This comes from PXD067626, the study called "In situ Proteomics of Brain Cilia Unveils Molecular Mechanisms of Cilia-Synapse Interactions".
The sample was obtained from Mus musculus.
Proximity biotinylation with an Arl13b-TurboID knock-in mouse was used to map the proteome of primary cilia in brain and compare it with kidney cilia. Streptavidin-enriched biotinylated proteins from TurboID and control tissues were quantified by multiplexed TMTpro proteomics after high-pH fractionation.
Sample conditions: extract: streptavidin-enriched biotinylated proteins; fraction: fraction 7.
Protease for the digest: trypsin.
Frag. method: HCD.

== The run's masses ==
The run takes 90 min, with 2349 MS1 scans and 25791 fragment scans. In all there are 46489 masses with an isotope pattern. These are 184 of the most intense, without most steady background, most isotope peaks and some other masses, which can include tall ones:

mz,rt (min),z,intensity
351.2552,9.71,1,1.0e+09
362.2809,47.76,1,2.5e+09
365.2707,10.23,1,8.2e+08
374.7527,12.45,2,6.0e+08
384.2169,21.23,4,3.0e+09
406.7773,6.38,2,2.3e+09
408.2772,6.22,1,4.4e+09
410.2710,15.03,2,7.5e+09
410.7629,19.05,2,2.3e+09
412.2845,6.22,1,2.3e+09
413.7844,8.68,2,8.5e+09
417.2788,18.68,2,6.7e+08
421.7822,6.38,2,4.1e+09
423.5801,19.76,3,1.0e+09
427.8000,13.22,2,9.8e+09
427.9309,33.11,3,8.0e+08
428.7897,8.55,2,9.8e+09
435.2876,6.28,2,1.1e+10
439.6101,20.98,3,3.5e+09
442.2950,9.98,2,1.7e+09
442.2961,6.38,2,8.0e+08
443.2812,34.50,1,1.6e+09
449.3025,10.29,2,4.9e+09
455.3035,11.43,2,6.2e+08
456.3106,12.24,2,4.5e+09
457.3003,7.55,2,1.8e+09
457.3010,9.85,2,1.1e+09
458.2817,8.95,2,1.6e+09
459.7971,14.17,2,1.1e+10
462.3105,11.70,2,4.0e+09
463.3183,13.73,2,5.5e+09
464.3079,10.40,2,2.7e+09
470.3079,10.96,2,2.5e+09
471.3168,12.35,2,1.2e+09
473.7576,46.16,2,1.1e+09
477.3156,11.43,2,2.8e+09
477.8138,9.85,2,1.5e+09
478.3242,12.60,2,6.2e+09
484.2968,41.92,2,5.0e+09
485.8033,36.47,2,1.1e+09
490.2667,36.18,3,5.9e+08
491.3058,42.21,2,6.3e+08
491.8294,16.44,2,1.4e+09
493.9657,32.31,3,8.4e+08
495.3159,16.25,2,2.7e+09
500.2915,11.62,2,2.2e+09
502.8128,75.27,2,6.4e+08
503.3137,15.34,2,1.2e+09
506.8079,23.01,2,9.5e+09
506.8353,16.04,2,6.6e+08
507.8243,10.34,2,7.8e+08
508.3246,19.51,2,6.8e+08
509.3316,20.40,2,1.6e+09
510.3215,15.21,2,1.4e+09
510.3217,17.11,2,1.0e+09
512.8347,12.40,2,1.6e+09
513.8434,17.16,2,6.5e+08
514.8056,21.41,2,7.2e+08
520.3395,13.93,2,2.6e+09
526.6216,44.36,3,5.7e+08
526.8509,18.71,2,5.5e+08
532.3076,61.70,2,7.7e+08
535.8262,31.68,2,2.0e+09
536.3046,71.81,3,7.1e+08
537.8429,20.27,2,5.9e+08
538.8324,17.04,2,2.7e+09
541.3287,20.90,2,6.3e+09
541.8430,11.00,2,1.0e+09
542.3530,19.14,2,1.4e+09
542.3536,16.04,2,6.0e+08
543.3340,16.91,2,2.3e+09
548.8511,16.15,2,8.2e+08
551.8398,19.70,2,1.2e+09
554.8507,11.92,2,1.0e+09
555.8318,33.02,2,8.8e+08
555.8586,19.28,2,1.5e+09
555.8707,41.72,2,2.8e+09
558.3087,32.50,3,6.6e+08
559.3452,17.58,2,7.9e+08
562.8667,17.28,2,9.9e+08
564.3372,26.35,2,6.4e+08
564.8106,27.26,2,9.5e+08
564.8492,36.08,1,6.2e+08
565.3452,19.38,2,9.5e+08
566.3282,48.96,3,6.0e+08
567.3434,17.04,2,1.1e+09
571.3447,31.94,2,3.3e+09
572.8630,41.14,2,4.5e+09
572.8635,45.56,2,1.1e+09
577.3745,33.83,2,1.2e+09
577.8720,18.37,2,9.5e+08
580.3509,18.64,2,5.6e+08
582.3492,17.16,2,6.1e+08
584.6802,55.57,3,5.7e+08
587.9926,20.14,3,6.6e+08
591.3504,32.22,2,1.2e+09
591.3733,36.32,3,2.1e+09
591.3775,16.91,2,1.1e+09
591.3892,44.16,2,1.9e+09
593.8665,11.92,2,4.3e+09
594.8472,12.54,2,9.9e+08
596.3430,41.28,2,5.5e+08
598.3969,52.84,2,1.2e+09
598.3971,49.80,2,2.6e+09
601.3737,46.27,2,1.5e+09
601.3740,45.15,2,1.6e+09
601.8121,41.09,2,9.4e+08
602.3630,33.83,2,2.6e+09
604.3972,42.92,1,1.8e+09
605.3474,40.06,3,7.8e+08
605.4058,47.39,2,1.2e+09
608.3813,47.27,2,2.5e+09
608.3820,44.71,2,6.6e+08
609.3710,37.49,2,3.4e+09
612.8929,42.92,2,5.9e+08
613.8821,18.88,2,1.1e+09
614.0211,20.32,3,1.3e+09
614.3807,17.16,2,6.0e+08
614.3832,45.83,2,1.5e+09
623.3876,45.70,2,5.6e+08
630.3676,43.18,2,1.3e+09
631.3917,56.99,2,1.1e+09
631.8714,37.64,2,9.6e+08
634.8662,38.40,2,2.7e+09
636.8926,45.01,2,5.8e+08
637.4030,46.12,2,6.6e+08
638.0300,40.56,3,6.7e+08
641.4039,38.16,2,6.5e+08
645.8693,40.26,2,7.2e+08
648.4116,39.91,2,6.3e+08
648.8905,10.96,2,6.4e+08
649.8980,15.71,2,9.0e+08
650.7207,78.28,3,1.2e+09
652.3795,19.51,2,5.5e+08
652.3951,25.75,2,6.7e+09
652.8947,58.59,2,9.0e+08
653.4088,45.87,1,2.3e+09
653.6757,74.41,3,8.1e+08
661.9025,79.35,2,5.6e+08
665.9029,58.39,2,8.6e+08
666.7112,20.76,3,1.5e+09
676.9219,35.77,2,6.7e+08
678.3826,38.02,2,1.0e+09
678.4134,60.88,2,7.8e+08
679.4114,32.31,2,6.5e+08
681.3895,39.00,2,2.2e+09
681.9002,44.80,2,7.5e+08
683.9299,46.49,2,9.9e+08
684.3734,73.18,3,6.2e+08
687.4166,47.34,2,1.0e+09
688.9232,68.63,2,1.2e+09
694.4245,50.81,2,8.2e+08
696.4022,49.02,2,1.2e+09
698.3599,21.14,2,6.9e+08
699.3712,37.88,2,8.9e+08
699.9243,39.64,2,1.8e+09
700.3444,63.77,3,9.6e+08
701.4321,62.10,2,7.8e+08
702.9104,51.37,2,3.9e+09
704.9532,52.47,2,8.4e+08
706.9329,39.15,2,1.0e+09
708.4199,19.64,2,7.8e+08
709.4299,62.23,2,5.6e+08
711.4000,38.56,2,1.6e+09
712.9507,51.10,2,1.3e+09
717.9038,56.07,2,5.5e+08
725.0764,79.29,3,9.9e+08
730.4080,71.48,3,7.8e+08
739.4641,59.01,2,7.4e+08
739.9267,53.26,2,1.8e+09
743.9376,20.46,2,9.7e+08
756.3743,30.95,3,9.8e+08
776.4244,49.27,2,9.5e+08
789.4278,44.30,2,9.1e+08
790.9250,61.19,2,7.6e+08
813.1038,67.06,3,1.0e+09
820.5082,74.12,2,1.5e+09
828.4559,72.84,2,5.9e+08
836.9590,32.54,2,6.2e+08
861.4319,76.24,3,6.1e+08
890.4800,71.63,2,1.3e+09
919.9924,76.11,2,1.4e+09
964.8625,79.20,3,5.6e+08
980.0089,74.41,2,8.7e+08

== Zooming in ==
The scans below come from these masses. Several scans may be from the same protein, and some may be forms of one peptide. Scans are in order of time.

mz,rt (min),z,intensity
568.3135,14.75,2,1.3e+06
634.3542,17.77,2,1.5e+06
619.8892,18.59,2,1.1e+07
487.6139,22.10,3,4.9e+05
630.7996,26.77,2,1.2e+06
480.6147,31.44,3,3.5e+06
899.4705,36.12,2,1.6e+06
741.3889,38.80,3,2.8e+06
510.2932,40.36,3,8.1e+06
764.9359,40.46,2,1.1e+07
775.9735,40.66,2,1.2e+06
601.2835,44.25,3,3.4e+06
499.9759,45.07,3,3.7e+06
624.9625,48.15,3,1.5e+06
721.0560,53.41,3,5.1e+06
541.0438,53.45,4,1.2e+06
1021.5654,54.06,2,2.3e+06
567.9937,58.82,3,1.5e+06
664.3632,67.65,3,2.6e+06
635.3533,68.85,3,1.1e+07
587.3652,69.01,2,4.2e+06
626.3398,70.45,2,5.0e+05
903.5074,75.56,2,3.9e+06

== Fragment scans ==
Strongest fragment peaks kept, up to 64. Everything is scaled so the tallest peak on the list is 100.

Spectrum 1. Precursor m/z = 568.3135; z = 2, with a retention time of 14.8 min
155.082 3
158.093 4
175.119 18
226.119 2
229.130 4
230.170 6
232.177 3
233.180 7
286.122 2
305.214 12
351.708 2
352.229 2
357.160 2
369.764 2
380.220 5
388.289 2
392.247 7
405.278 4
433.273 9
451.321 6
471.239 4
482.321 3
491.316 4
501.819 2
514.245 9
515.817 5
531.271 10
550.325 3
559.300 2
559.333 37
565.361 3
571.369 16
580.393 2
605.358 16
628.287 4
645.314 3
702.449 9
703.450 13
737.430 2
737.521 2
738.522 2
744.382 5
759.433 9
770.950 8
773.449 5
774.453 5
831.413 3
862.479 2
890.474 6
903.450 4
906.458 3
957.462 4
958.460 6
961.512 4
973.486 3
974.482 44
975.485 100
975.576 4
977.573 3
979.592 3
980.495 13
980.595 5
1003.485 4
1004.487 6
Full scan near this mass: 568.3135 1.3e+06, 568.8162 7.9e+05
Top candidate: (+304.21)-SVNPGMAR - 99%
Source protein: Phosphatidylserine decarboxylase proenzyme, mitochondrial (Pisd, Q8BSF4)
Assigned peaks:
y1-NH3: 158.093
y1: 175.119
y2-NH3: 229.130
PGM internal: 286.122
intact tag: 305.214
PGMA internal: 357.160
b1: 392.247
b2: 491.316
y5-NH3: 514.245
y5: 531.271
b3: 605.358
y6-NH3: 628.287
y6: 645.314
y7: 744.382
b5: 759.433
a6: 862.479
b6: 890.474
b7: 961.512

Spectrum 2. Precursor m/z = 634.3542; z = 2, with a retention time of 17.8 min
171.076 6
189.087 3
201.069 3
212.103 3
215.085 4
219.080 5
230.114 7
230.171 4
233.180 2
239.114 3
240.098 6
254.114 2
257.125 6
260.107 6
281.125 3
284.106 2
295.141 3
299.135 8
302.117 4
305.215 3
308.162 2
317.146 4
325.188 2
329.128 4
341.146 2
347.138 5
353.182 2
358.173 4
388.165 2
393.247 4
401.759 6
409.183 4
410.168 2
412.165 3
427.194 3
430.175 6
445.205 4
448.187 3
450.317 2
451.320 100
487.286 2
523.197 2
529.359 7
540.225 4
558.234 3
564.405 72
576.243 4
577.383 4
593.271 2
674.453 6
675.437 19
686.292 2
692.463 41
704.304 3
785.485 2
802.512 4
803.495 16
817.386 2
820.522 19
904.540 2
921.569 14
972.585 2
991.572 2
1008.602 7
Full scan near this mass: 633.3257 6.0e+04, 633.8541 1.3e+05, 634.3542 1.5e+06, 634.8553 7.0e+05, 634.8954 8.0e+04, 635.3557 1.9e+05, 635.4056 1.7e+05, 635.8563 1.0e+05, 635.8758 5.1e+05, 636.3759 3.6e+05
Top candidate: GAMSTQQIK(+304.21) - 99%
Source protein: Alanine--tRNA ligase, cytoplasmic (Aars1, Q8BGQ7)
Assigned peaks:
ST-H2O internal: 171.076
ST internal: 189.087
MS-H2O internal: 201.069
TQ-H2O internal: 212.103
MS internal: 219.080
TQ internal: 230.114
QQ internal: 257.125
b3: 260.107
STQ-H2O internal: 299.135
intact tag: 305.215
STQ internal: 317.146
b4-H2O: 329.128
b4: 347.138
TQQ internal: 358.173
b5-H2O: 430.175
STQQ internal: 445.205
b5: 448.187
y1: 451.320
b6-H2O: 558.234
y2: 564.405
b6: 576.243
y3-H2O: 674.453
y3-NH3: 675.437
b7-H2O: 686.292
y3: 692.463
b7: 704.304
y4-H2O: 802.512
y4-NH3: 803.495
b8: 817.386
y4: 820.522
y5-NH3: 904.540
y5: 921.569
y6-NH3: 991.572
y6: 1008.602

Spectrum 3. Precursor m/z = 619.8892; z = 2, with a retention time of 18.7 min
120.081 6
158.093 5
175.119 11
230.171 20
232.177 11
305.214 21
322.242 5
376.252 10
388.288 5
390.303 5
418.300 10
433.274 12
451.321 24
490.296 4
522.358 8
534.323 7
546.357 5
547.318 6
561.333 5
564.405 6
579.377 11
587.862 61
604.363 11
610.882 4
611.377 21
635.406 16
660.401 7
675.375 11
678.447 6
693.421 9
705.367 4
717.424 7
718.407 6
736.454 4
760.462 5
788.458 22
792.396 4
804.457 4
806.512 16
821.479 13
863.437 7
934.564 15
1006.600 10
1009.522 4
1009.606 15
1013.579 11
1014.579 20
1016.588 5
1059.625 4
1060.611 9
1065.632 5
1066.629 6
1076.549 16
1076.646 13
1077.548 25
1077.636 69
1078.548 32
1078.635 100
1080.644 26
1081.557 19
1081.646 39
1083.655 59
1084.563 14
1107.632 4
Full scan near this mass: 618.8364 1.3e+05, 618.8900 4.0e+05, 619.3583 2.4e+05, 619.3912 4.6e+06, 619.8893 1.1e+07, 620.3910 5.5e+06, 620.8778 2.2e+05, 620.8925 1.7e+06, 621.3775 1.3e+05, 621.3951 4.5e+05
Top candidate: (+304.21)-QGAVGAK(+304.21) - 99%
Source protein: Family with sequence similarity 186, member A (Fam186a, K3W4Q5)
Assigned peaks:
intact tag: 305.214
b1: 433.274
y1: 451.321
b2: 490.296
y2: 522.358
b3: 561.333
y3: 579.377
prec-H2O(2+): 610.882
prec-NH3(2+): 611.377
b4: 660.401
y4: 678.447
b5: 717.424
a6: 760.462
b6: 788.458
y6: 806.512

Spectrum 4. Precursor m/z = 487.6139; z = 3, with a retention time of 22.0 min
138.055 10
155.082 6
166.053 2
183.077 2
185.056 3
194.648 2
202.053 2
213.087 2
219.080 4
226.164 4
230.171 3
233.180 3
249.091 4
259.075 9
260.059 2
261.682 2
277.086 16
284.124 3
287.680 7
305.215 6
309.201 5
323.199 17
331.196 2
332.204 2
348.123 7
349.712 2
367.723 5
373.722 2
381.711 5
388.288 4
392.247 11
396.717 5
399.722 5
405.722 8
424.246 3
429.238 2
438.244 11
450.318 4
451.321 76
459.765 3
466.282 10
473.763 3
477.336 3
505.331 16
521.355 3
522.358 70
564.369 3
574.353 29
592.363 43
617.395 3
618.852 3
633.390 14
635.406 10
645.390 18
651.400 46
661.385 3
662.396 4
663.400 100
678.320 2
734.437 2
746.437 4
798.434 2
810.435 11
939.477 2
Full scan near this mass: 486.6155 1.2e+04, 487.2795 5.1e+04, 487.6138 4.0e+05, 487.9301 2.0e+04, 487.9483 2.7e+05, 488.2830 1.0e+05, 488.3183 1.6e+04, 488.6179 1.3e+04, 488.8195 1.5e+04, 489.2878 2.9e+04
Top candidate: (+304.21)-SLSAM(+15.99)EAK(+304.21) - 99%
Source protein: Alanine--tRNA ligase, cytoplasmic (Aars1, Q8BGQ7)
Assigned peaks:
AM(+15.99) internal: 219.080
y1(2+): 226.164
M(+15.99)E-CO internal: 249.091
M(+15.99)E-H2O internal: 259.075
y2(2+): 261.682
M(+15.99)E internal: 277.086
intact tag: 305.215
AM(+15.99)E internal: 348.123
y4-CH4SO(2+): 367.723
b1: 392.247
y4(2+): 399.722
y1: 451.321
prec-CH4SO(3+): 466.282
a2: 477.336
b2: 505.331
y2: 522.358
a3: 564.369
b3-H2O: 574.353
b3: 592.363
y3-H2O: 633.390
a4: 635.406
b4-H2O: 645.390
y3: 651.400
b4: 663.400
y4-CH4SO: 734.437
b5-CH4SO: 746.437
y4: 798.434
b5: 810.435
b6: 939.477

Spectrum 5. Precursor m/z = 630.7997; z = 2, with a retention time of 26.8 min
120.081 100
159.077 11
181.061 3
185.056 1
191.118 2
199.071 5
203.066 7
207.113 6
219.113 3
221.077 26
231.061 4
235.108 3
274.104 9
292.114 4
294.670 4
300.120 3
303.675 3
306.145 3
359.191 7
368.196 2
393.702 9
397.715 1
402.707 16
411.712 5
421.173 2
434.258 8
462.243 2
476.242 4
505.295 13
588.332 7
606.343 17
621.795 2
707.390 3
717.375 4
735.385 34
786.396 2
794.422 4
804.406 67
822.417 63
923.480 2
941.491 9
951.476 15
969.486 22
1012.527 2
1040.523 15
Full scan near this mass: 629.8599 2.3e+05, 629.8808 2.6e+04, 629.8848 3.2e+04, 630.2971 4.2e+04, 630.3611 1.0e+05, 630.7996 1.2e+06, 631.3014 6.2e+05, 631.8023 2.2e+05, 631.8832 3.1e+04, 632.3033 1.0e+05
Top candidate: (+304.21)-EATESFASD - 99%
Source protein: Pyruvate kinase PKM (Pkm, P52480)
Assigned peaks:
imm(F): 120.081
AS internal: 159.077
FA-CO internal: 191.118
y2-H2O: 203.066
SF-CO internal: 207.113
FA internal: 219.113
y2: 221.077
SF internal: 235.108
y3-H2O: 274.104
y3: 292.114
SFA internal: 306.145
y4-H2O: 421.173
b1: 434.258
b2: 505.295
b3-H2O: 588.332
b3: 606.343
prec-H2O(2+): 621.795
a4: 707.390
b4-H2O: 717.375
b4: 735.385
a5: 794.422
b5-H2O: 804.406
b5: 822.417
a6: 941.491
b6-H2O: 951.476
b6: 969.486
a7: 1012.527
b7: 1040.523

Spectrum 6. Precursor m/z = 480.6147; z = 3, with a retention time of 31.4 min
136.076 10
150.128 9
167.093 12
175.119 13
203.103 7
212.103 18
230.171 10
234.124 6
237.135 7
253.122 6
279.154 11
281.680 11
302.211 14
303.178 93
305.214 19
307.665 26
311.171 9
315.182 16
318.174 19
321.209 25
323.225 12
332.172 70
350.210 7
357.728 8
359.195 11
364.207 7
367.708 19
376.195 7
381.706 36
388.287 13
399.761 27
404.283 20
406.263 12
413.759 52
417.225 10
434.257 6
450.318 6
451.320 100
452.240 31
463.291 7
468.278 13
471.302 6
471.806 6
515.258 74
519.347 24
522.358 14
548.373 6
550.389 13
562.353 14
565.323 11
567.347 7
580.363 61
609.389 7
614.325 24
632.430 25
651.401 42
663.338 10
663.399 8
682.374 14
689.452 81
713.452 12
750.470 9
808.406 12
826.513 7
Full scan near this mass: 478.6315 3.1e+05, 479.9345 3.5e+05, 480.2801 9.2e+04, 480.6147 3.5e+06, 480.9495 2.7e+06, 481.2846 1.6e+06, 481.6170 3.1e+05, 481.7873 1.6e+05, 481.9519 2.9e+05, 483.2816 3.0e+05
Top candidate: (+304.21)-TLIGHVPDQR - 99%
Source protein: Phosphoenolpyruvate carboxykinase [GTP], mitochondrial (Pck2, Q8BH04)
Assigned peaks:
y1: 175.119
y2: 303.178
intact tag: 305.214
y5(2+): 307.665
y6(2+): 376.195
b1: 406.263
b5(2+): 413.759
y8-H2O(2+): 452.240
b6(2+): 463.291
y4: 515.258
b2: 519.347
y5: 614.325
b3: 632.430
b4: 689.452
y7: 808.406
b5: 826.513

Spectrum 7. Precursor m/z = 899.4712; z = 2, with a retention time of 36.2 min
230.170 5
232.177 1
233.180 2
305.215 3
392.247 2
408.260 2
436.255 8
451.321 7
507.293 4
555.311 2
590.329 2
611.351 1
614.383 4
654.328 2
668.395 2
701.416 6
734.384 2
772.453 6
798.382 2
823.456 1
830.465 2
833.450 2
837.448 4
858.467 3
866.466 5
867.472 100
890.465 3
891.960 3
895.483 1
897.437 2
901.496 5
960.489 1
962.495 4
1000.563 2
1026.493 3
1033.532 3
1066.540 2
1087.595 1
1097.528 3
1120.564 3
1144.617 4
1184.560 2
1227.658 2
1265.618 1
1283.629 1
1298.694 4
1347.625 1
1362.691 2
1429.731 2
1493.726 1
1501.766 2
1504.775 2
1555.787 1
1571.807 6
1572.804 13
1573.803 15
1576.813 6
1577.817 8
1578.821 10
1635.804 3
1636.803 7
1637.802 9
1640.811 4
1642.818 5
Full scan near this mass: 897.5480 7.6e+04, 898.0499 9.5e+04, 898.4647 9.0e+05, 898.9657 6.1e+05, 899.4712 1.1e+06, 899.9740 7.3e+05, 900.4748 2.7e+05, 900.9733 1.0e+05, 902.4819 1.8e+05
Top candidate: (+304.21)-MAM(+15.99)GSVEASYK(+304.21) - 99%
Source protein: a variant or close relative of Pyruvate kinase PKM (Pkm, P52480)
Assigned peaks:
intact tag: 305.215
a1: 408.260
b1: 436.255
y1: 451.321
b2: 507.293
b3-CH4SO: 590.329
y2: 614.383
b3: 654.328
y3: 701.416
b5-CH4SO: 734.384
y4: 772.453
b5: 798.382
b6-CH4SO: 833.450
prec-CH4SO(2+): 867.472
prec-H2O(2+): 890.465
y5: 901.496
b7-CH4SO: 962.495
y6: 1000.563
b7: 1026.493
b8-CH4SO: 1033.532
y7: 1087.595
b8: 1097.528
b9-CH4SO: 1120.564
y8: 1144.617
b9: 1184.560
y9-CH4SO: 1227.658
b10-CH4SO: 1283.629
y10-CH4SO: 1298.694
b10: 1347.625
y10: 1362.691

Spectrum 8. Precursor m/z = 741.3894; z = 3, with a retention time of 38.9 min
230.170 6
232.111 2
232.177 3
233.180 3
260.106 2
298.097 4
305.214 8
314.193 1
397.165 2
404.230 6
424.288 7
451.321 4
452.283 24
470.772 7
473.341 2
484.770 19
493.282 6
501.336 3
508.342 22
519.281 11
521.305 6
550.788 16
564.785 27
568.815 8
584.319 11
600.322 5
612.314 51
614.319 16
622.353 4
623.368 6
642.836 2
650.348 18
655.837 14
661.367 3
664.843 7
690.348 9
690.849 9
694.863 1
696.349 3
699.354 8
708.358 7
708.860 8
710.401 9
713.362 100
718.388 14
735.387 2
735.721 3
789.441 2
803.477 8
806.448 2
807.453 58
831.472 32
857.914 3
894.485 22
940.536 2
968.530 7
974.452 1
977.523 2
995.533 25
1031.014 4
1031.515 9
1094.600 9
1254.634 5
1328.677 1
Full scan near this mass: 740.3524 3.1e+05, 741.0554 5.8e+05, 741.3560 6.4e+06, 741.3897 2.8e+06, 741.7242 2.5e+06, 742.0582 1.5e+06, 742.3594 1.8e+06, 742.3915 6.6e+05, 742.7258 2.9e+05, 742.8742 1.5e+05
Top candidate: (+304.21)-PVC(+57.02)GLHC(+57.02)VTSPSDGK(+304.21) - 99%
Source protein: Phosphatidylserine decarboxylase proenzyme, mitochondrial (Pisd, Q8BSF4)
Assigned peaks:
VC(+57.02)-CO internal: 232.111
VC(+57.02) internal: 260.106
HC(+57.02) internal: 298.097
intact tag: 305.214
HC(+57.02)V internal: 397.165
y5(2+): 404.230
y1: 451.321
a2: 473.341
b6(2+): 484.770
b2: 501.336
y2: 508.342
b7(2+): 564.785
b8(2+): 614.319
y3: 623.368
b9-H2O(2+): 655.837
b3: 661.367
b9(2+): 664.843
y10(2+): 696.349
b10-H2O(2+): 699.354
b10(2+): 708.358
b10(2+) isotope: 708.860
y4: 710.401
b4: 718.388
prec-H2O(3+): 735.387
prec-NH3(3+): 735.721
y5-H2O: 789.441
a5: 803.477
y5: 807.453
b5: 831.472
b13(2+): 857.914
y6: 894.485
a6: 940.536
b6: 968.530
y7-H2O: 977.523
y7: 995.533
y8: 1094.600
y9: 1254.634
b9: 1328.677

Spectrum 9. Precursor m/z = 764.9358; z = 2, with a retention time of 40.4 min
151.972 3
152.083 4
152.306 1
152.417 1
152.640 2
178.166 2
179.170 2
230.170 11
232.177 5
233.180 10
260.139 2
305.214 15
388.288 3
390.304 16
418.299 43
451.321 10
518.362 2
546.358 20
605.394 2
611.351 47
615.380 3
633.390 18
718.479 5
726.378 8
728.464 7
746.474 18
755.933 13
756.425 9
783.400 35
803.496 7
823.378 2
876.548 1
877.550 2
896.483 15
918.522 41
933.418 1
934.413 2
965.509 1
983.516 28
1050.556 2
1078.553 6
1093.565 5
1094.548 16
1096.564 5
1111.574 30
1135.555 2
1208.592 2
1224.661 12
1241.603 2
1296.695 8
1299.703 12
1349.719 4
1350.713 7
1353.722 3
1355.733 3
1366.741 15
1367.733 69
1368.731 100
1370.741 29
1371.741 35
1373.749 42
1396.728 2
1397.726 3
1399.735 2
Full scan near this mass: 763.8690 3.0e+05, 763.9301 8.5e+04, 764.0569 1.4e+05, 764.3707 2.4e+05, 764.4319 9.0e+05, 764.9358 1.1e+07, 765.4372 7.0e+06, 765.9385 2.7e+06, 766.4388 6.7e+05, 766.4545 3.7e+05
Top candidate: (+304.21)-IQSLGDC(+57.02)K(+304.21) - 99%
Source protein: Alanine--tRNA ligase, cytoplasmic (Aars1, Q8BGQ7)
Assigned peaks:
intact tag: 305.214
a1: 390.304
b1: 418.299
y1: 451.321
a2: 518.362
b2: 546.358
a3: 605.394
y2: 611.351
b3-H2O: 615.380
b3: 633.390
a4: 718.479
y3: 726.378
b4-H2O: 728.464
b4: 746.474
prec-H2O(2+): 755.933
prec-NH3(2+): 756.425
y4: 783.400
b5: 803.496
y5: 896.483
b6: 918.522
y6-H2O: 965.509
y6: 983.516
a7: 1050.556
b7: 1078.553
y7-H2O: 1093.565
y7-NH3: 1094.548
y7: 1111.574

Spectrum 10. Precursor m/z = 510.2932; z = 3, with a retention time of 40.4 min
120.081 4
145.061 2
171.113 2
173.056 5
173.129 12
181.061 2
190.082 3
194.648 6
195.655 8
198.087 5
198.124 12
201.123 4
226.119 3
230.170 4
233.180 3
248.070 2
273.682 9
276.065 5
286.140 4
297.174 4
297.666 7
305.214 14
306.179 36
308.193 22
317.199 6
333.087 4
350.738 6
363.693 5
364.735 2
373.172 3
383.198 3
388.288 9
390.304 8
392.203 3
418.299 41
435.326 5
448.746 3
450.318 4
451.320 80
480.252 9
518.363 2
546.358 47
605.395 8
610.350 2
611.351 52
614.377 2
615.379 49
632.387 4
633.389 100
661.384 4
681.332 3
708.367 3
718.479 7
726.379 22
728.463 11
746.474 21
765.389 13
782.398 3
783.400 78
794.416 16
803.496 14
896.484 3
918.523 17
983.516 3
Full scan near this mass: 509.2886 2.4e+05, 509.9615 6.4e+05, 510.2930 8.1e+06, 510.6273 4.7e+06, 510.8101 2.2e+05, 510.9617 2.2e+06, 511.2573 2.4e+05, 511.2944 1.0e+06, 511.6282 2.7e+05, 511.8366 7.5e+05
The same neutral mass as scan 9, at another charge and at about the same time. Shared peaks include scan 9's b5, b6, y1, y2, y3, y4, y5 and y6.
Top candidate: (+304.21)-IQSLGDC(+57.02)K(+304.21) - 99%
Source protein: Alanine--tRNA ligase, cytoplasmic (Aars1, Q8BGQ7)
Assigned peaks:
GD-CO internal: 145.061
LG internal: 171.113
GD internal: 173.056
SL-CO internal: 173.129
SL internal: 201.123
DC(+57.02)-CO internal: 248.070
DC(+57.02) internal: 276.065
LGD internal: 286.140
y2-NH3(2+): 297.666
intact tag: 305.214
y2(2+): 306.179
GDC(+57.02) internal: 333.087
y3(2+): 363.693
SLGD internal: 373.172
y4-H2O(2+): 383.198
a1: 390.304
y4(2+): 392.203
b1: 418.299
y5(2+): 448.746
y1: 451.320
a2: 518.363
b2: 546.358
a3: 605.395
y2: 611.351
b3-H2O: 615.379
b3: 633.389
y3-H2O: 708.367
a4: 718.479
y3: 726.379
b4-H2O: 728.463
b4: 746.474
y4-H2O: 765.389
y4: 783.400
b5: 803.496
y5: 896.484
b6: 918.523
y6: 983.516

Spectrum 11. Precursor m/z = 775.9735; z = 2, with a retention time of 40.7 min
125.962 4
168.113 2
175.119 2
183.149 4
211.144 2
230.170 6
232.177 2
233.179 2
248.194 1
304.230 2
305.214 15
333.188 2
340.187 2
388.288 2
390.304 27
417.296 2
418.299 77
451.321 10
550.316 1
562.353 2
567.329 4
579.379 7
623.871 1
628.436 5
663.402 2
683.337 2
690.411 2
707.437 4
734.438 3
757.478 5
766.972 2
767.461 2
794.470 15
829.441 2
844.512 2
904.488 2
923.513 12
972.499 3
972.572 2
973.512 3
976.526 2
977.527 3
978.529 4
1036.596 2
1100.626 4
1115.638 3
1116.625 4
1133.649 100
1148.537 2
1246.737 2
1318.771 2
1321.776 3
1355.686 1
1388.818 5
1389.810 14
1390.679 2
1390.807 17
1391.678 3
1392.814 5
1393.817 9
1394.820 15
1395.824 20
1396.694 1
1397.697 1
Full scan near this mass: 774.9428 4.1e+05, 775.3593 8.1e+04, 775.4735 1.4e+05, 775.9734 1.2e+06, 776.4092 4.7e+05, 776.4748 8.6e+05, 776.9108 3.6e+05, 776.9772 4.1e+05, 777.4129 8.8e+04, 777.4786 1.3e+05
Top candidate: (+304.21)-IPIESQQK(+304.21) - 99%
Source protein: APC membrane recruitment protein 2 (Amer2, Q8CCJ4)
Assigned peaks:
PI-CO internal: 183.149
PI internal: 211.144
intact tag: 305.214
PIE internal: 340.187
a1: 390.304
b1: 418.299
y1: 451.321
y2-NH3: 562.353
y7(2+): 567.329
y2: 579.379
b3: 628.436
PIESQQ internal: 683.337
y3-NH3: 690.411
y3: 707.437
b4: 757.478
prec-H2O(2+): 766.972
prec-NH3(2+): 767.461
y4: 794.470
b5: 844.512
y5: 923.513
b6: 972.572
y6: 1036.596
b7: 1100.626
y7-H2O: 1115.638
y7-NH3: 1116.625
y7: 1133.649

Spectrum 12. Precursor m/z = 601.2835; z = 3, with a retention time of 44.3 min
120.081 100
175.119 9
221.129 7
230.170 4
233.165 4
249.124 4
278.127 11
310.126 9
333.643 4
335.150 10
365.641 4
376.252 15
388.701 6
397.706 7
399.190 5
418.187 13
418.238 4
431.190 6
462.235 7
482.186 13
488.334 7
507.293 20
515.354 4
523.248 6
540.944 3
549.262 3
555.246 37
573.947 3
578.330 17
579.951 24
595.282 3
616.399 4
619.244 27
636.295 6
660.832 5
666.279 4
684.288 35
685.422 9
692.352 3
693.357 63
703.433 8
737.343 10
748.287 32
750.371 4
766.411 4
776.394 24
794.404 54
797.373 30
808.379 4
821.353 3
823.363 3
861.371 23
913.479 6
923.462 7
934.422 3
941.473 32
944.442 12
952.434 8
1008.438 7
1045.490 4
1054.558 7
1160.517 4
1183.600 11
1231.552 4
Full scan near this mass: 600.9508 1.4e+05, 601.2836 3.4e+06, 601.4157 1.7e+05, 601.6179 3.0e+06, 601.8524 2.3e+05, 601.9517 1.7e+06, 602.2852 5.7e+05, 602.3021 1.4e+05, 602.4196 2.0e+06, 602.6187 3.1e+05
Top candidate: (+304.21)-AMADTFLEHM(+15.99)C(+57.02)R - 99%
Source protein: Pyruvate kinase PKM (Pkm, P52480)
Assigned peaks:
imm(F): 120.081
y1: 175.119
TF-CO internal: 221.129
TF internal: 249.124
y4-CH4SO(2+): 278.127
y4(2+): 310.126
y2: 335.150
y5-H2O(2+): 365.641
b1: 376.252
y6-CH4SO(2+): 399.190
y3-CH4SO: 418.187
y6(2+): 431.190
y3: 482.186
b2: 507.293
y8-CH4SO(2+): 523.248
y8(2+): 555.246
b3: 578.330
prec-CH4SO(3+): 579.951
prec-H2O(3+): 595.282
y4: 619.244
b9(2+): 660.832
y5-CH4SO: 684.288
b4: 693.357
y5: 748.287
a5: 766.411
b5-H2O: 776.394
b5: 794.404
y6-CH4SO: 797.373
y6: 861.371
a6: 913.479
b6-H2O: 923.462
b6: 941.473
y7-CH4SO: 944.442
y7: 1008.438
y8-CH4SO: 1045.490
b7: 1054.558
y9-CH4SO: 1160.517
b8: 1183.600
y10-CH4SO: 1231.552

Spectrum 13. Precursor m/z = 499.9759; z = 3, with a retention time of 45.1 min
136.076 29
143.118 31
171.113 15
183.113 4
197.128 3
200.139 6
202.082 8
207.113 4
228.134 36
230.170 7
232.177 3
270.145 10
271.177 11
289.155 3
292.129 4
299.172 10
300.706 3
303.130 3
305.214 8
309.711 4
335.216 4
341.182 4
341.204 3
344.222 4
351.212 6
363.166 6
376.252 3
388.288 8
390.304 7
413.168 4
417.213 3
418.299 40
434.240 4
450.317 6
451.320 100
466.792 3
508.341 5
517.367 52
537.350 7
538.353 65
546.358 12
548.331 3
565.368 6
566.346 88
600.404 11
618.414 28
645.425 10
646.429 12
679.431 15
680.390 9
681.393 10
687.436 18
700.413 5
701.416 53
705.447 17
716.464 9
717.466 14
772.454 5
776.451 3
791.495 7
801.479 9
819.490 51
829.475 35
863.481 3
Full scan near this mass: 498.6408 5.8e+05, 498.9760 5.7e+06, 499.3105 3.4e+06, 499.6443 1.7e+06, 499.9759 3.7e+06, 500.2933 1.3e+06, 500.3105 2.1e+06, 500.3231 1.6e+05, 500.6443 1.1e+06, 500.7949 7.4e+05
Top candidate: (+304.21)-IVTSNLDK(+304.21) - 99%
Source protein: Transmembrane protein 214 (Tmem214, Q8BM55)
Assigned peaks:
NL-CO internal: 200.139
SN internal: 202.082
NL internal: 228.134
TSN internal: 303.130
intact tag: 305.214
a1: 390.304
b1: 418.299
y1: 451.320
b2: 517.367
y2-H2O: 548.331
y2: 566.346
b3-H2O: 600.404
b3: 618.414
y3: 679.431
b4-H2O: 687.436
b4: 705.447
y4-NH3: 776.451
a5: 791.495
b5-H2O: 801.479
b5: 819.490
y5-NH3: 863.481

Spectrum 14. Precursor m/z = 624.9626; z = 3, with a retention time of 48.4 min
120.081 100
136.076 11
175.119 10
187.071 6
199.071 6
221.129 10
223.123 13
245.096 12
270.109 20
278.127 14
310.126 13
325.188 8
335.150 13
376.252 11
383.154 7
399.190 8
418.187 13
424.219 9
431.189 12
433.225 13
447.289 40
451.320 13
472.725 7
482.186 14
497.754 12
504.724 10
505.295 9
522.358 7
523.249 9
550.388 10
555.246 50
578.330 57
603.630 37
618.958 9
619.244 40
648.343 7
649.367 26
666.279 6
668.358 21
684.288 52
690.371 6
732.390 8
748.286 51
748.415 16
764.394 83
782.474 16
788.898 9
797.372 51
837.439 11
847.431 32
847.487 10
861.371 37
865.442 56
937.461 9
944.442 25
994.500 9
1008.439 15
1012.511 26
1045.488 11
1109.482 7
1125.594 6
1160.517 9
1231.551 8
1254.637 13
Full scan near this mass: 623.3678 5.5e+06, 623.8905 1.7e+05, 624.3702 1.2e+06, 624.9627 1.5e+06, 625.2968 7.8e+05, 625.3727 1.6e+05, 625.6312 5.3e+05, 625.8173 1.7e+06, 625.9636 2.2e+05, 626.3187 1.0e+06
Compared with scan 12, the neutral mass is about 71.04 Da heavier. Shared peaks include that scan's y3, y4, y4(2+), y5, y6, y6(2+), y7 and y8(2+). Shifted by that mass: that scan's b2 to 578.330 (b3 here), b3 to 649.367 (b4 here), b4 to 764.394 (b5 here), b5 to 865.442 (b6 here), b6 to 1012.511 (b7 here).
Top candidate: (+304.21)-AAMADTFLEHM(+15.99)C(+57.02)R - 99%
Source protein: Pyruvate kinase PKM (Pkm, P52480)
Assigned peaks:
imm(F): 120.081
y1: 175.119
AD internal: 187.071
y4-CH4SO(2+): 278.127
y4(2+): 310.126
y2: 335.150
b1: 376.252
y6-CH4SO(2+): 399.190
y3-CH4SO: 418.187
y6(2+): 431.189
b2: 447.289
y7-CH4SO(2+): 472.725
y3: 482.186
y7(2+): 504.724
y8-CH4SO(2+): 523.249
y8(2+): 555.246
b3: 578.330
prec-CH4SO(3+): 603.630
prec-H2O(3+): 618.958
y4: 619.244
b4: 649.367
y5-CH4SO: 684.288
y5: 748.286
b5: 764.394
y6-CH4SO: 797.372
b6-H2O: 847.431
y6: 861.371
b6: 865.442
y7-CH4SO: 944.442
b7-H2O: 994.500
y7: 1008.439
b7: 1012.511
y8-CH4SO: 1045.488
y8: 1109.482
b8: 1125.594
y9-CH4SO: 1160.517
y10-CH4SO: 1231.551
b9: 1254.637

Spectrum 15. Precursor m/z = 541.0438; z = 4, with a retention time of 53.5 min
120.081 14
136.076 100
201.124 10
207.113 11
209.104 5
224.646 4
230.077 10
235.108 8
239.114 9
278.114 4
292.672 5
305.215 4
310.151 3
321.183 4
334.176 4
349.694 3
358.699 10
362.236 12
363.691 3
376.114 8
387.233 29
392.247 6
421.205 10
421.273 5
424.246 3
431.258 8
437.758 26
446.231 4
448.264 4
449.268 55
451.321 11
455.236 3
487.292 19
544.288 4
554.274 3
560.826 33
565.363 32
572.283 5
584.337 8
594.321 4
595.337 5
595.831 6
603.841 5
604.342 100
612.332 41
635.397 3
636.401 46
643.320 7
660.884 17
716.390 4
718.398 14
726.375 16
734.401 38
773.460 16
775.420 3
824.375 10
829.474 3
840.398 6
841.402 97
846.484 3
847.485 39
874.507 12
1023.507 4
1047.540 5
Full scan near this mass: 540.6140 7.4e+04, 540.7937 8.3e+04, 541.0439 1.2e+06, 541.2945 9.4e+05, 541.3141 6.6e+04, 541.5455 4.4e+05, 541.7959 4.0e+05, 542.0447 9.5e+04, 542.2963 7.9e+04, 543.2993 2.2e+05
Top candidate: (+304.21)-GSYNDLSFVTHANK(+304.21) - 99%
Source protein: Phosphatidylserine decarboxylase proenzyme, mitochondrial (Pisd, Q8BSF4)
Assigned peaks:
imm(F): 120.081
imm(Y): 136.076
LS internal: 201.124
SF-CO internal: 207.113
HA internal: 209.104
ND internal: 230.077
SF internal: 235.108
TH internal: 239.114
YN internal: 278.114
intact tag: 305.215
THA internal: 310.151
SFV internal: 334.176
b1: 362.236
y4(2+): 387.233
a2: 421.273
b2-H2O: 431.258
y5(2+): 437.758
b2: 449.268
y1: 451.321
y6(2+): 487.292
y7(2+): 560.826
y2: 565.363
a3: 584.337
b3-H2O: 594.321
y8-H2O(2+): 595.337
y8-NH3(2+): 595.831
y8(2+): 604.342
b3: 612.332
y3: 636.401
y9(2+): 660.884
y10(2+): 718.398
b4: 726.375
y4: 773.460
y11(2+): 775.420
b5-NH3: 824.375
b5: 841.402
y5: 874.507
b7-H2O: 1023.507

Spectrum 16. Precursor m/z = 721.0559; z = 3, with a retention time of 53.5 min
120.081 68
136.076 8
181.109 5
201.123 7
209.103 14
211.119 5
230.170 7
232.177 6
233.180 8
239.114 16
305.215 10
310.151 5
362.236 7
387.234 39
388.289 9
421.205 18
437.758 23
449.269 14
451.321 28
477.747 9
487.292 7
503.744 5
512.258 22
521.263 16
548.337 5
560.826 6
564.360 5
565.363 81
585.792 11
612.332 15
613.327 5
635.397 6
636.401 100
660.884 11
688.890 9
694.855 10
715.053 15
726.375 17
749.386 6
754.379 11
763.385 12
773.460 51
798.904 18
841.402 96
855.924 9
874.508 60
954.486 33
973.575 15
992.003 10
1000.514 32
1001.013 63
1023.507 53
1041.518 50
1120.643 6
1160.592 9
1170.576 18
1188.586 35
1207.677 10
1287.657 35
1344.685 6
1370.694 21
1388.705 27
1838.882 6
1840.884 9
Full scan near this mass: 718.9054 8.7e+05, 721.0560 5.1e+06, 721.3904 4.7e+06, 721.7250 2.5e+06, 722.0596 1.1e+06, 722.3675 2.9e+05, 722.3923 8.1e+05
The same neutral mass as scan 15, in a different charge state and at about the same time. Recurring here: scan 15's y3, y4, y4(2+), y5, y5(2+), y6(2+), y7(2+) and y9(2+).
Top candidate: (+304.21)-GSYNDLSFVTHANK(+304.21) - 99%
Source protein: Phosphatidylserine decarboxylase proenzyme, mitochondrial (Pisd, Q8BSF4)
Assigned peaks:
imm(F): 120.081
imm(Y): 136.076
HA-CO internal: 181.109
LS internal: 201.123
HA internal: 209.103
TH-CO internal: 211.119
TH internal: 239.114
intact tag: 305.215
THA internal: 310.151
b1: 362.236
y4(2+): 387.234
y5(2+): 437.758
b2: 449.269
y1: 451.321
y6(2+): 487.292
y2-NH3: 548.337
y7(2+): 560.826
y2: 565.363
b3: 612.332
y3: 636.401
y9(2+): 660.884
prec-H2O(3+): 715.053
b4: 726.375
b11-H2O(2+): 754.379
b11(2+): 763.385
y4: 773.460
b12(2+): 798.904
b5: 841.402
b13(2+): 855.924
y5: 874.508
b6: 954.486
y6: 973.575
b7-H2O: 1023.507
b7: 1041.518
y7: 1120.643
a8: 1160.592
b8-H2O: 1170.576
b8: 1188.586
y8: 1207.677
b9: 1287.657
b10-H2O: 1370.694
b10: 1388.705

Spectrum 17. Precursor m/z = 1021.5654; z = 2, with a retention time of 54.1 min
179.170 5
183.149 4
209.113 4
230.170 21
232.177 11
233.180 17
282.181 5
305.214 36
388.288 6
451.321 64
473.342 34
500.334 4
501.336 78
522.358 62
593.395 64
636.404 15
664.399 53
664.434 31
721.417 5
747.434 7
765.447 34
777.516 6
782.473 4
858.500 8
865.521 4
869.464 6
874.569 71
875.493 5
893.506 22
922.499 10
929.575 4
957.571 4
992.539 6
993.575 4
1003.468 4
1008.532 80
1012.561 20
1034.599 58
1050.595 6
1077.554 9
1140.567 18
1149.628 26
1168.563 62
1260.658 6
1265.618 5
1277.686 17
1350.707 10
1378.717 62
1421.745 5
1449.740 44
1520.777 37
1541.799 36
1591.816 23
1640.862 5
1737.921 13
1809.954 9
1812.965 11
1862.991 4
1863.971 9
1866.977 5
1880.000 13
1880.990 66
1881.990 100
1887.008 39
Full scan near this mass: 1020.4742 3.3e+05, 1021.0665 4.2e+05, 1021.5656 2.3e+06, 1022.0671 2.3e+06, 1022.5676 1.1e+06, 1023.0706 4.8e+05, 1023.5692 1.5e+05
Top candidate: (+304.21)-PVYTQDC(+57.02)PLAAAK(+304.21) - 99%
Source protein: Alanine--tRNA ligase, cytoplasmic (Aars1, Q8BGQ7)
Assigned peaks:
PLA internal: 282.181
intact tag: 305.214
y1: 451.321
a2: 473.342
b2: 501.336
y2: 522.358
y3: 593.395
a3: 636.404
b3: 664.399
y4: 664.434
b4-H2O: 747.434
b4: 765.447
y5: 777.516
y6: 874.569
b5-H2O: 875.493
b5: 893.506
b6: 1008.532
prec-H2O(2+): 1012.561
y7: 1034.599
a7: 1140.567
y8: 1149.628
b7: 1168.563
y9-NH3: 1260.658
b8: 1265.618
y9: 1277.686
a10: 1421.745
b10: 1449.740
b11: 1520.777
y11: 1541.799
b12: 1591.816
y12: 1640.862

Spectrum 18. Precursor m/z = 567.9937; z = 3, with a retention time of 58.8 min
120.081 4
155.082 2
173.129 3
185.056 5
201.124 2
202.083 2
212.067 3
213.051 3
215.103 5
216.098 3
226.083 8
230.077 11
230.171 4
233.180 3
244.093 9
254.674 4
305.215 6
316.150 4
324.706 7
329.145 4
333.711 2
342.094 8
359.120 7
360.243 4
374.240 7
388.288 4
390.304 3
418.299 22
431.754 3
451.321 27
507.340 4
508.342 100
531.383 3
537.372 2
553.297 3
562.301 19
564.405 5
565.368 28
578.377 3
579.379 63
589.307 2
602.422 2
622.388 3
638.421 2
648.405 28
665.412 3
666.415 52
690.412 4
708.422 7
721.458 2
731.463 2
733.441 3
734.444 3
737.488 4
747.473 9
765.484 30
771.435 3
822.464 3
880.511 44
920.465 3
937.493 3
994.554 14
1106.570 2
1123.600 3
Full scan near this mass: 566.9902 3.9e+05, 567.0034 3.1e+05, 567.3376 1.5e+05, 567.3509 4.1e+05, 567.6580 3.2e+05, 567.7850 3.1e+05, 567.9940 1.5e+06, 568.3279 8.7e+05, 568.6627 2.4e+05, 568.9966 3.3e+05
Top candidate: (+304.21)-LFTVDNEAGK(+304.21) - 99%
Source protein: Alanine--tRNA ligase, cytoplasmic (Aars1, Q8BGQ7)
Assigned peaks:
imm(F): 120.081
TV-CO internal: 173.129
TV internal: 201.124
DN-CO internal: 202.083
VD internal: 215.103
NE-CO internal: 216.098
NE-H2O internal: 226.083
DN internal: 230.077
NE internal: 244.093
y2(2+): 254.674
intact tag: 305.215
TVD internal: 316.150
VDN internal: 329.145
DNE internal: 359.120
a1: 390.304
b1: 418.299
y1: 451.321
y2: 508.342
a2: 537.372
b2: 565.368
y3: 579.379
a3: 638.421
b3-H2O: 648.405
b3: 666.415
y4-H2O: 690.412
y4: 708.422
a4: 737.488
b4-H2O: 747.473
b4: 765.484
y5: 822.464
b5: 880.511
y6-NH3: 920.465
y6: 937.493
b6: 994.554
b7-NH3: 1106.570
b7: 1123.600

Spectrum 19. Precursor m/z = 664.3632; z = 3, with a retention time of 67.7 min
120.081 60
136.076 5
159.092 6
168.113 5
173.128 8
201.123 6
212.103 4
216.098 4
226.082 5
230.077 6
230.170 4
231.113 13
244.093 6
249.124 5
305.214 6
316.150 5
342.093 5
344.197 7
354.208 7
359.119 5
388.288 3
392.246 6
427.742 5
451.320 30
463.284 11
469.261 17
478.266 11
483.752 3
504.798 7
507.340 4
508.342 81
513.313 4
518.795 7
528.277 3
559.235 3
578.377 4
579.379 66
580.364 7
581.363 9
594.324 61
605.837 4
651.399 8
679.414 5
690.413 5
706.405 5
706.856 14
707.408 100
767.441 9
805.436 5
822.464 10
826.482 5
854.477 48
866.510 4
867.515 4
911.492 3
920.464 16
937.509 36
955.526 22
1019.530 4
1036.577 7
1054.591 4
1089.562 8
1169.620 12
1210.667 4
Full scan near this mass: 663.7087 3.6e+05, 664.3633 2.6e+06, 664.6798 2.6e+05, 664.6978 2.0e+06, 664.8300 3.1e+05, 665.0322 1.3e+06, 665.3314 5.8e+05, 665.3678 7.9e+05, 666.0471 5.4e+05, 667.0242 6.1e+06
Relative to scan 18, the neutral mass is about 289.11 Da heavier. The peaks in common include that scan's y1, y2, y3 and y5. Moved by the same mass: scan 18's b1 to 707.408 (b4 here), b2 to 854.477 (b5 here), b3 to 955.526 (b6 here), b4 to 1054.591 (b7 here), b5 to 1169.620 (b8 here).
Top candidate: (+304.21)-SAMLFTVDNEAGK(+304.21) - 99%
Source protein: Alanine--tRNA ligase, cytoplasmic (Aars1, Q8BGQ7)
Assigned peaks:
imm(F): 120.081
TV-CO internal: 173.128
TV internal: 201.123
NE-CO internal: 216.098
NE-H2O internal: 226.082
DN internal: 230.077
FT-H2O internal: 231.113
NE internal: 244.093
FT internal: 249.124
intact tag: 305.214
TVD internal: 316.150
DNE internal: 359.119
b1: 392.246
y1: 451.320
b2: 463.284
y2: 508.342
y3: 579.379
b3: 594.324
a4: 679.414
y4-H2O: 690.413
b4: 707.408
y5-NH3: 805.436
y5: 822.464
a5: 826.482
b5: 854.477
y6-NH3: 920.464
b6: 955.526
y7-NH3: 1019.530
b7: 1054.591
b8: 1169.620

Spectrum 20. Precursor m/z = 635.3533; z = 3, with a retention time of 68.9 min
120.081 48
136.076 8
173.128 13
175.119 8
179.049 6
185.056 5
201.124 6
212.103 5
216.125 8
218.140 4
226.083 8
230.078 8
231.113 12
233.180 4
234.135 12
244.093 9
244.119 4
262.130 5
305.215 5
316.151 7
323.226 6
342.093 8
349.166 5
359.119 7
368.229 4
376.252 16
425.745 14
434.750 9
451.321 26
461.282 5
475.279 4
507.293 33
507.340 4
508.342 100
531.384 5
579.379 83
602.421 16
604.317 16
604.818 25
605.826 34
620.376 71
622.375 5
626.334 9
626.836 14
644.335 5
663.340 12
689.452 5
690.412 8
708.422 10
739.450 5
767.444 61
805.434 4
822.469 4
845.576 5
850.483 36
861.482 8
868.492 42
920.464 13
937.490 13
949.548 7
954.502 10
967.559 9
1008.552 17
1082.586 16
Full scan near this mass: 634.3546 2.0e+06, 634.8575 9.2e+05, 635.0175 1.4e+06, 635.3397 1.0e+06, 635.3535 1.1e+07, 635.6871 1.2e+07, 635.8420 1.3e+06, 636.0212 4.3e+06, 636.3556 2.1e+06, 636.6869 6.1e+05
Relative to scan 19, the neutral mass is about 87.03 Da lighter. Shared peaks include scan 19's y1, y2, y3 and y5. Shifted by that mass: that scan's b2 to 376.252 (b1 here), b3 to 507.293 (b2 here), b4 to 620.376 (b3 here), b5 to 767.444 (b4 here), b6 to 868.492 (b5 here).
Top candidate: (+304.21)-AMLFTVDNEAGK(+304.21) - 99%
Source protein: Alanine--tRNA ligase, cytoplasmic (Aars1, Q8BGQ7)
Assigned peaks:
imm(F): 120.081
TV-CO internal: 173.128
TV internal: 201.124
NE-H2O internal: 226.083
DN internal: 230.078
NE internal: 244.093
intact tag: 305.215
TVD internal: 316.151
DNE internal: 359.119
b1: 376.252
y1: 451.321
b2: 507.293
y2: 508.342
y3: 579.379
b3: 620.376
y4-H2O: 690.412
y4: 708.422
a4: 739.450
b4: 767.444
y5-NH3: 805.434
y5: 822.469
b5-H2O: 850.483
b5: 868.492
y6-NH3: 920.464
y6: 937.490
b6-H2O: 949.548
b6: 967.559
b7: 1082.586

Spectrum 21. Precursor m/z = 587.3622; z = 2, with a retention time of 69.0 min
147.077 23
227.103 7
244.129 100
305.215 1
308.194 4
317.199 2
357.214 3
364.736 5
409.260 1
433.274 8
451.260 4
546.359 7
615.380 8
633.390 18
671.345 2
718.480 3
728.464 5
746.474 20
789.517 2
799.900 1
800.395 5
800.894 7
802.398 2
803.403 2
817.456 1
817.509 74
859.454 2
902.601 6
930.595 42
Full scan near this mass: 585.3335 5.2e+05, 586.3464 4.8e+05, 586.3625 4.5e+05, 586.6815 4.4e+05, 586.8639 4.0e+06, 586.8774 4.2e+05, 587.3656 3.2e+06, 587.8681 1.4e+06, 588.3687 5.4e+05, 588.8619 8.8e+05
Top candidate: (+304.21)-QLSIALPQ - 99%
Source protein: Liprin-alpha-3 (Ppfia3, P60469)
Assigned peaks:
y1: 147.077
y2-NH3: 227.103
y2: 244.129
intact tag: 305.215
y3: 357.214
b1: 433.274
b2: 546.359
b3-H2O: 615.380
b3: 633.390
a4: 718.480
b4-H2O: 728.464
b4: 746.474
a5: 789.517
b5: 817.509
a6: 902.601
b6: 930.595

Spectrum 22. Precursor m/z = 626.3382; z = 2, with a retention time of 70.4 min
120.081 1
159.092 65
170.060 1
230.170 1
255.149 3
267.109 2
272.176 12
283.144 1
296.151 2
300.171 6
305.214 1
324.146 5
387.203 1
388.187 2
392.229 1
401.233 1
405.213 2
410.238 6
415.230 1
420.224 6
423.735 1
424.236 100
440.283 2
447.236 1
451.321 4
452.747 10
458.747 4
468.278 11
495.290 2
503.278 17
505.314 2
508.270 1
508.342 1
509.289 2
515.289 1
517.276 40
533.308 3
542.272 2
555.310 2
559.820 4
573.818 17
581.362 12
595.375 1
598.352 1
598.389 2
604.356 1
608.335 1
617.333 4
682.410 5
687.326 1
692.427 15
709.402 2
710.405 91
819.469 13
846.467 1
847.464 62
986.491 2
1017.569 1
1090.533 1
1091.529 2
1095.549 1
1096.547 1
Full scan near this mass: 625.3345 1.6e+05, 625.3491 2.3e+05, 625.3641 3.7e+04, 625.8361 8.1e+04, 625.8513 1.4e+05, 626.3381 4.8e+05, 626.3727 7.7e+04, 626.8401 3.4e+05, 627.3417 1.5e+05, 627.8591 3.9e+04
Top candidate: (+304.21)-YLEHWLS - 98%
Source protein: Phosphoenolpyruvate carboxykinase [GTP], mitochondrial (Pck2, Q8BH04)
Assigned peaks:
imm(W): 159.092
EH internal: 267.109
WL-CO internal: 272.176
HW-CO internal: 296.151
WL internal: 300.171
intact tag: 305.214
HW internal: 324.146
y3-H2O: 387.203
y3: 405.213
b4-H2O(2+): 415.230
b4(2+): 424.236
a1: 440.283
b1: 468.278
b5-H2O(2+): 508.270
b5(2+): 517.276
y4: 542.272
b6(2+): 573.818
b2: 581.362
prec-H2O(2+): 617.333
a3: 682.410
b3: 710.405
a4: 819.469
b4: 847.464

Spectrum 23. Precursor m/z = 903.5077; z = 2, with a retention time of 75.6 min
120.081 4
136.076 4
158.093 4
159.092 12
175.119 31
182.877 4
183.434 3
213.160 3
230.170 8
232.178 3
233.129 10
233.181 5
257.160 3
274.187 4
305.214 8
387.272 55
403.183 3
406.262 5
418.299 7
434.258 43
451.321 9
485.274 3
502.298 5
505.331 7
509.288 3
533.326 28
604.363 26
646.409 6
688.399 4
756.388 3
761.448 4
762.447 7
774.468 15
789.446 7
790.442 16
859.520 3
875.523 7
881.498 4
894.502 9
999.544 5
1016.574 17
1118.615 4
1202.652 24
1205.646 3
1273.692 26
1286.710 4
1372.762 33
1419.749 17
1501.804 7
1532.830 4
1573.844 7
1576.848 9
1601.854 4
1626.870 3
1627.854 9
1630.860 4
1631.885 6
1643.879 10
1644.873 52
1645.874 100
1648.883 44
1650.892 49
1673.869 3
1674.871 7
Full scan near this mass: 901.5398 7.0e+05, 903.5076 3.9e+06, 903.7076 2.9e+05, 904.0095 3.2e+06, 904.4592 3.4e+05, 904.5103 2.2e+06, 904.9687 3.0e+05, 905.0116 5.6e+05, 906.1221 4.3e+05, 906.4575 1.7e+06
Top candidate: (+304.21)-EVAWNLTSVDLVR - 99%
Source protein: Peroxisomal acyl-coenzyme A oxidase 1 (Acox1, Q9R0H0)
Assigned peaks:
y1-NH3: 158.093
imm(W): 159.092
y1: 175.119
LV internal: 213.160
y2-NH3: 257.160
y2: 274.187
intact tag: 305.214
y3: 387.272
TSVD internal: 403.183
a1: 406.262
b1: 434.258
y4-NH3: 485.274
y4: 502.298
a2: 505.331
b2: 533.326
b3: 604.363
y6: 688.399
a4: 762.447
y7: 789.446
b4: 790.442
prec-H2O(2+): 894.502
y9: 1016.574
b7: 1118.615
y10: 1202.652
b8: 1205.646
y11: 1273.692
b9-H2O: 1286.710
y12: 1372.762
b10: 1419.749
b11: 1532.830
b12: 1631.885

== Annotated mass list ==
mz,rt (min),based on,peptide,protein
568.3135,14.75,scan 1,(+304.21)-SVNPGMAR,Pisd
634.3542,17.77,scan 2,GAMSTQQIK(+304.21),Aars1
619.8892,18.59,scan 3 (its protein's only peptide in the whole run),(+304.21)-QGAVGAK(+304.21),Fam186a (rests on one peptide)
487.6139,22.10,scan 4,(+304.21)-SLSAM(+15.99)EAK(+304.21),Aars1
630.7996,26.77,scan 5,(+304.21)-EATESFASD,Pkm
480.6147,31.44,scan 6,(+304.21)-TLIGHVPDQR,Pck2
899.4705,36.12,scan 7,(+304.21)-MAM(+15.99)GSVEASYK(+304.21),a variant or close relative of Pkm
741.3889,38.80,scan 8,(+304.21)-PVC(+57.02)GLHC(+57.02)VTSPSDGK(+304.21),Pisd
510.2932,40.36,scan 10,(+304.21)-IQSLGDC(+57.02)K(+304.21),Aars1
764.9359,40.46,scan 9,(+304.21)-IQSLGDC(+57.02)K(+304.21),Aars1
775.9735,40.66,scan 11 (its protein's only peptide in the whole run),(+304.21)-IPIESQQK(+304.21),Amer2 (rests on one peptide)
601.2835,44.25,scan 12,(+304.21)-AMADTFLEHM(+15.99)C(+57.02)R,Pkm
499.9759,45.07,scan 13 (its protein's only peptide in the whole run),(+304.21)-IVTSNLDK(+304.21),Tmem214 (rests on one peptide)
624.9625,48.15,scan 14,(+304.21)-AAMADTFLEHM(+15.99)C(+57.02)R,Pkm
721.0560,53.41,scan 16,(+304.21)-GSYNDLSFVTHANK(+304.21),Pisd
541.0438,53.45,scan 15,(+304.21)-GSYNDLSFVTHANK(+304.21),Pisd
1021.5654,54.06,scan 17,(+304.21)-PVYTQDC(+57.02)PLAAAK(+304.21),Aars1
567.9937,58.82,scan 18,(+304.21)-LFTVDNEAGK(+304.21),Aars1
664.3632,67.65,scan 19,(+304.21)-SAMLFTVDNEAGK(+304.21),Aars1
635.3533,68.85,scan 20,(+304.21)-AMLFTVDNEAGK(+304.21),Aars1
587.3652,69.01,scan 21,(+304.21)-QLSIALPQ,Ppfia3
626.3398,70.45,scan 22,(+304.21)-YLEHWLS,Pck2
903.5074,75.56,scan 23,(+304.21)-EVAWNLTSVDLVR,Acox1

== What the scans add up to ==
- Scans 1, 8, 15 and 16: 3 peptides of Phosphatidylserine decarboxylase proenzyme, mitochondrial (Pisd, Q8BSF4). These scans cover residues 176-190, 283-290 and 344-357 of its 406 residues.
- Scans 2, 4, 9, 10, 17, 18, 19 and 20: 7 peptides of Alanine--tRNA ligase, cytoplasmic (Aars1, Q8BGQ7). These scans cover residues 397-404, 642-650, 665-677, 773-780 and 886-898 of its 968 residues.
- Scans 5, 7, 12 and 14: 4 peptides of Pyruvate kinase PKM (Pkm, P52480) or of its close relatives.
- Scans 6 and 22: 2 peptides of Phosphoenolpyruvate carboxykinase [GTP], mitochondrial (Pck2, Q8BH04). These scans cover residues 235-244 and 511-517 of its 640 residues.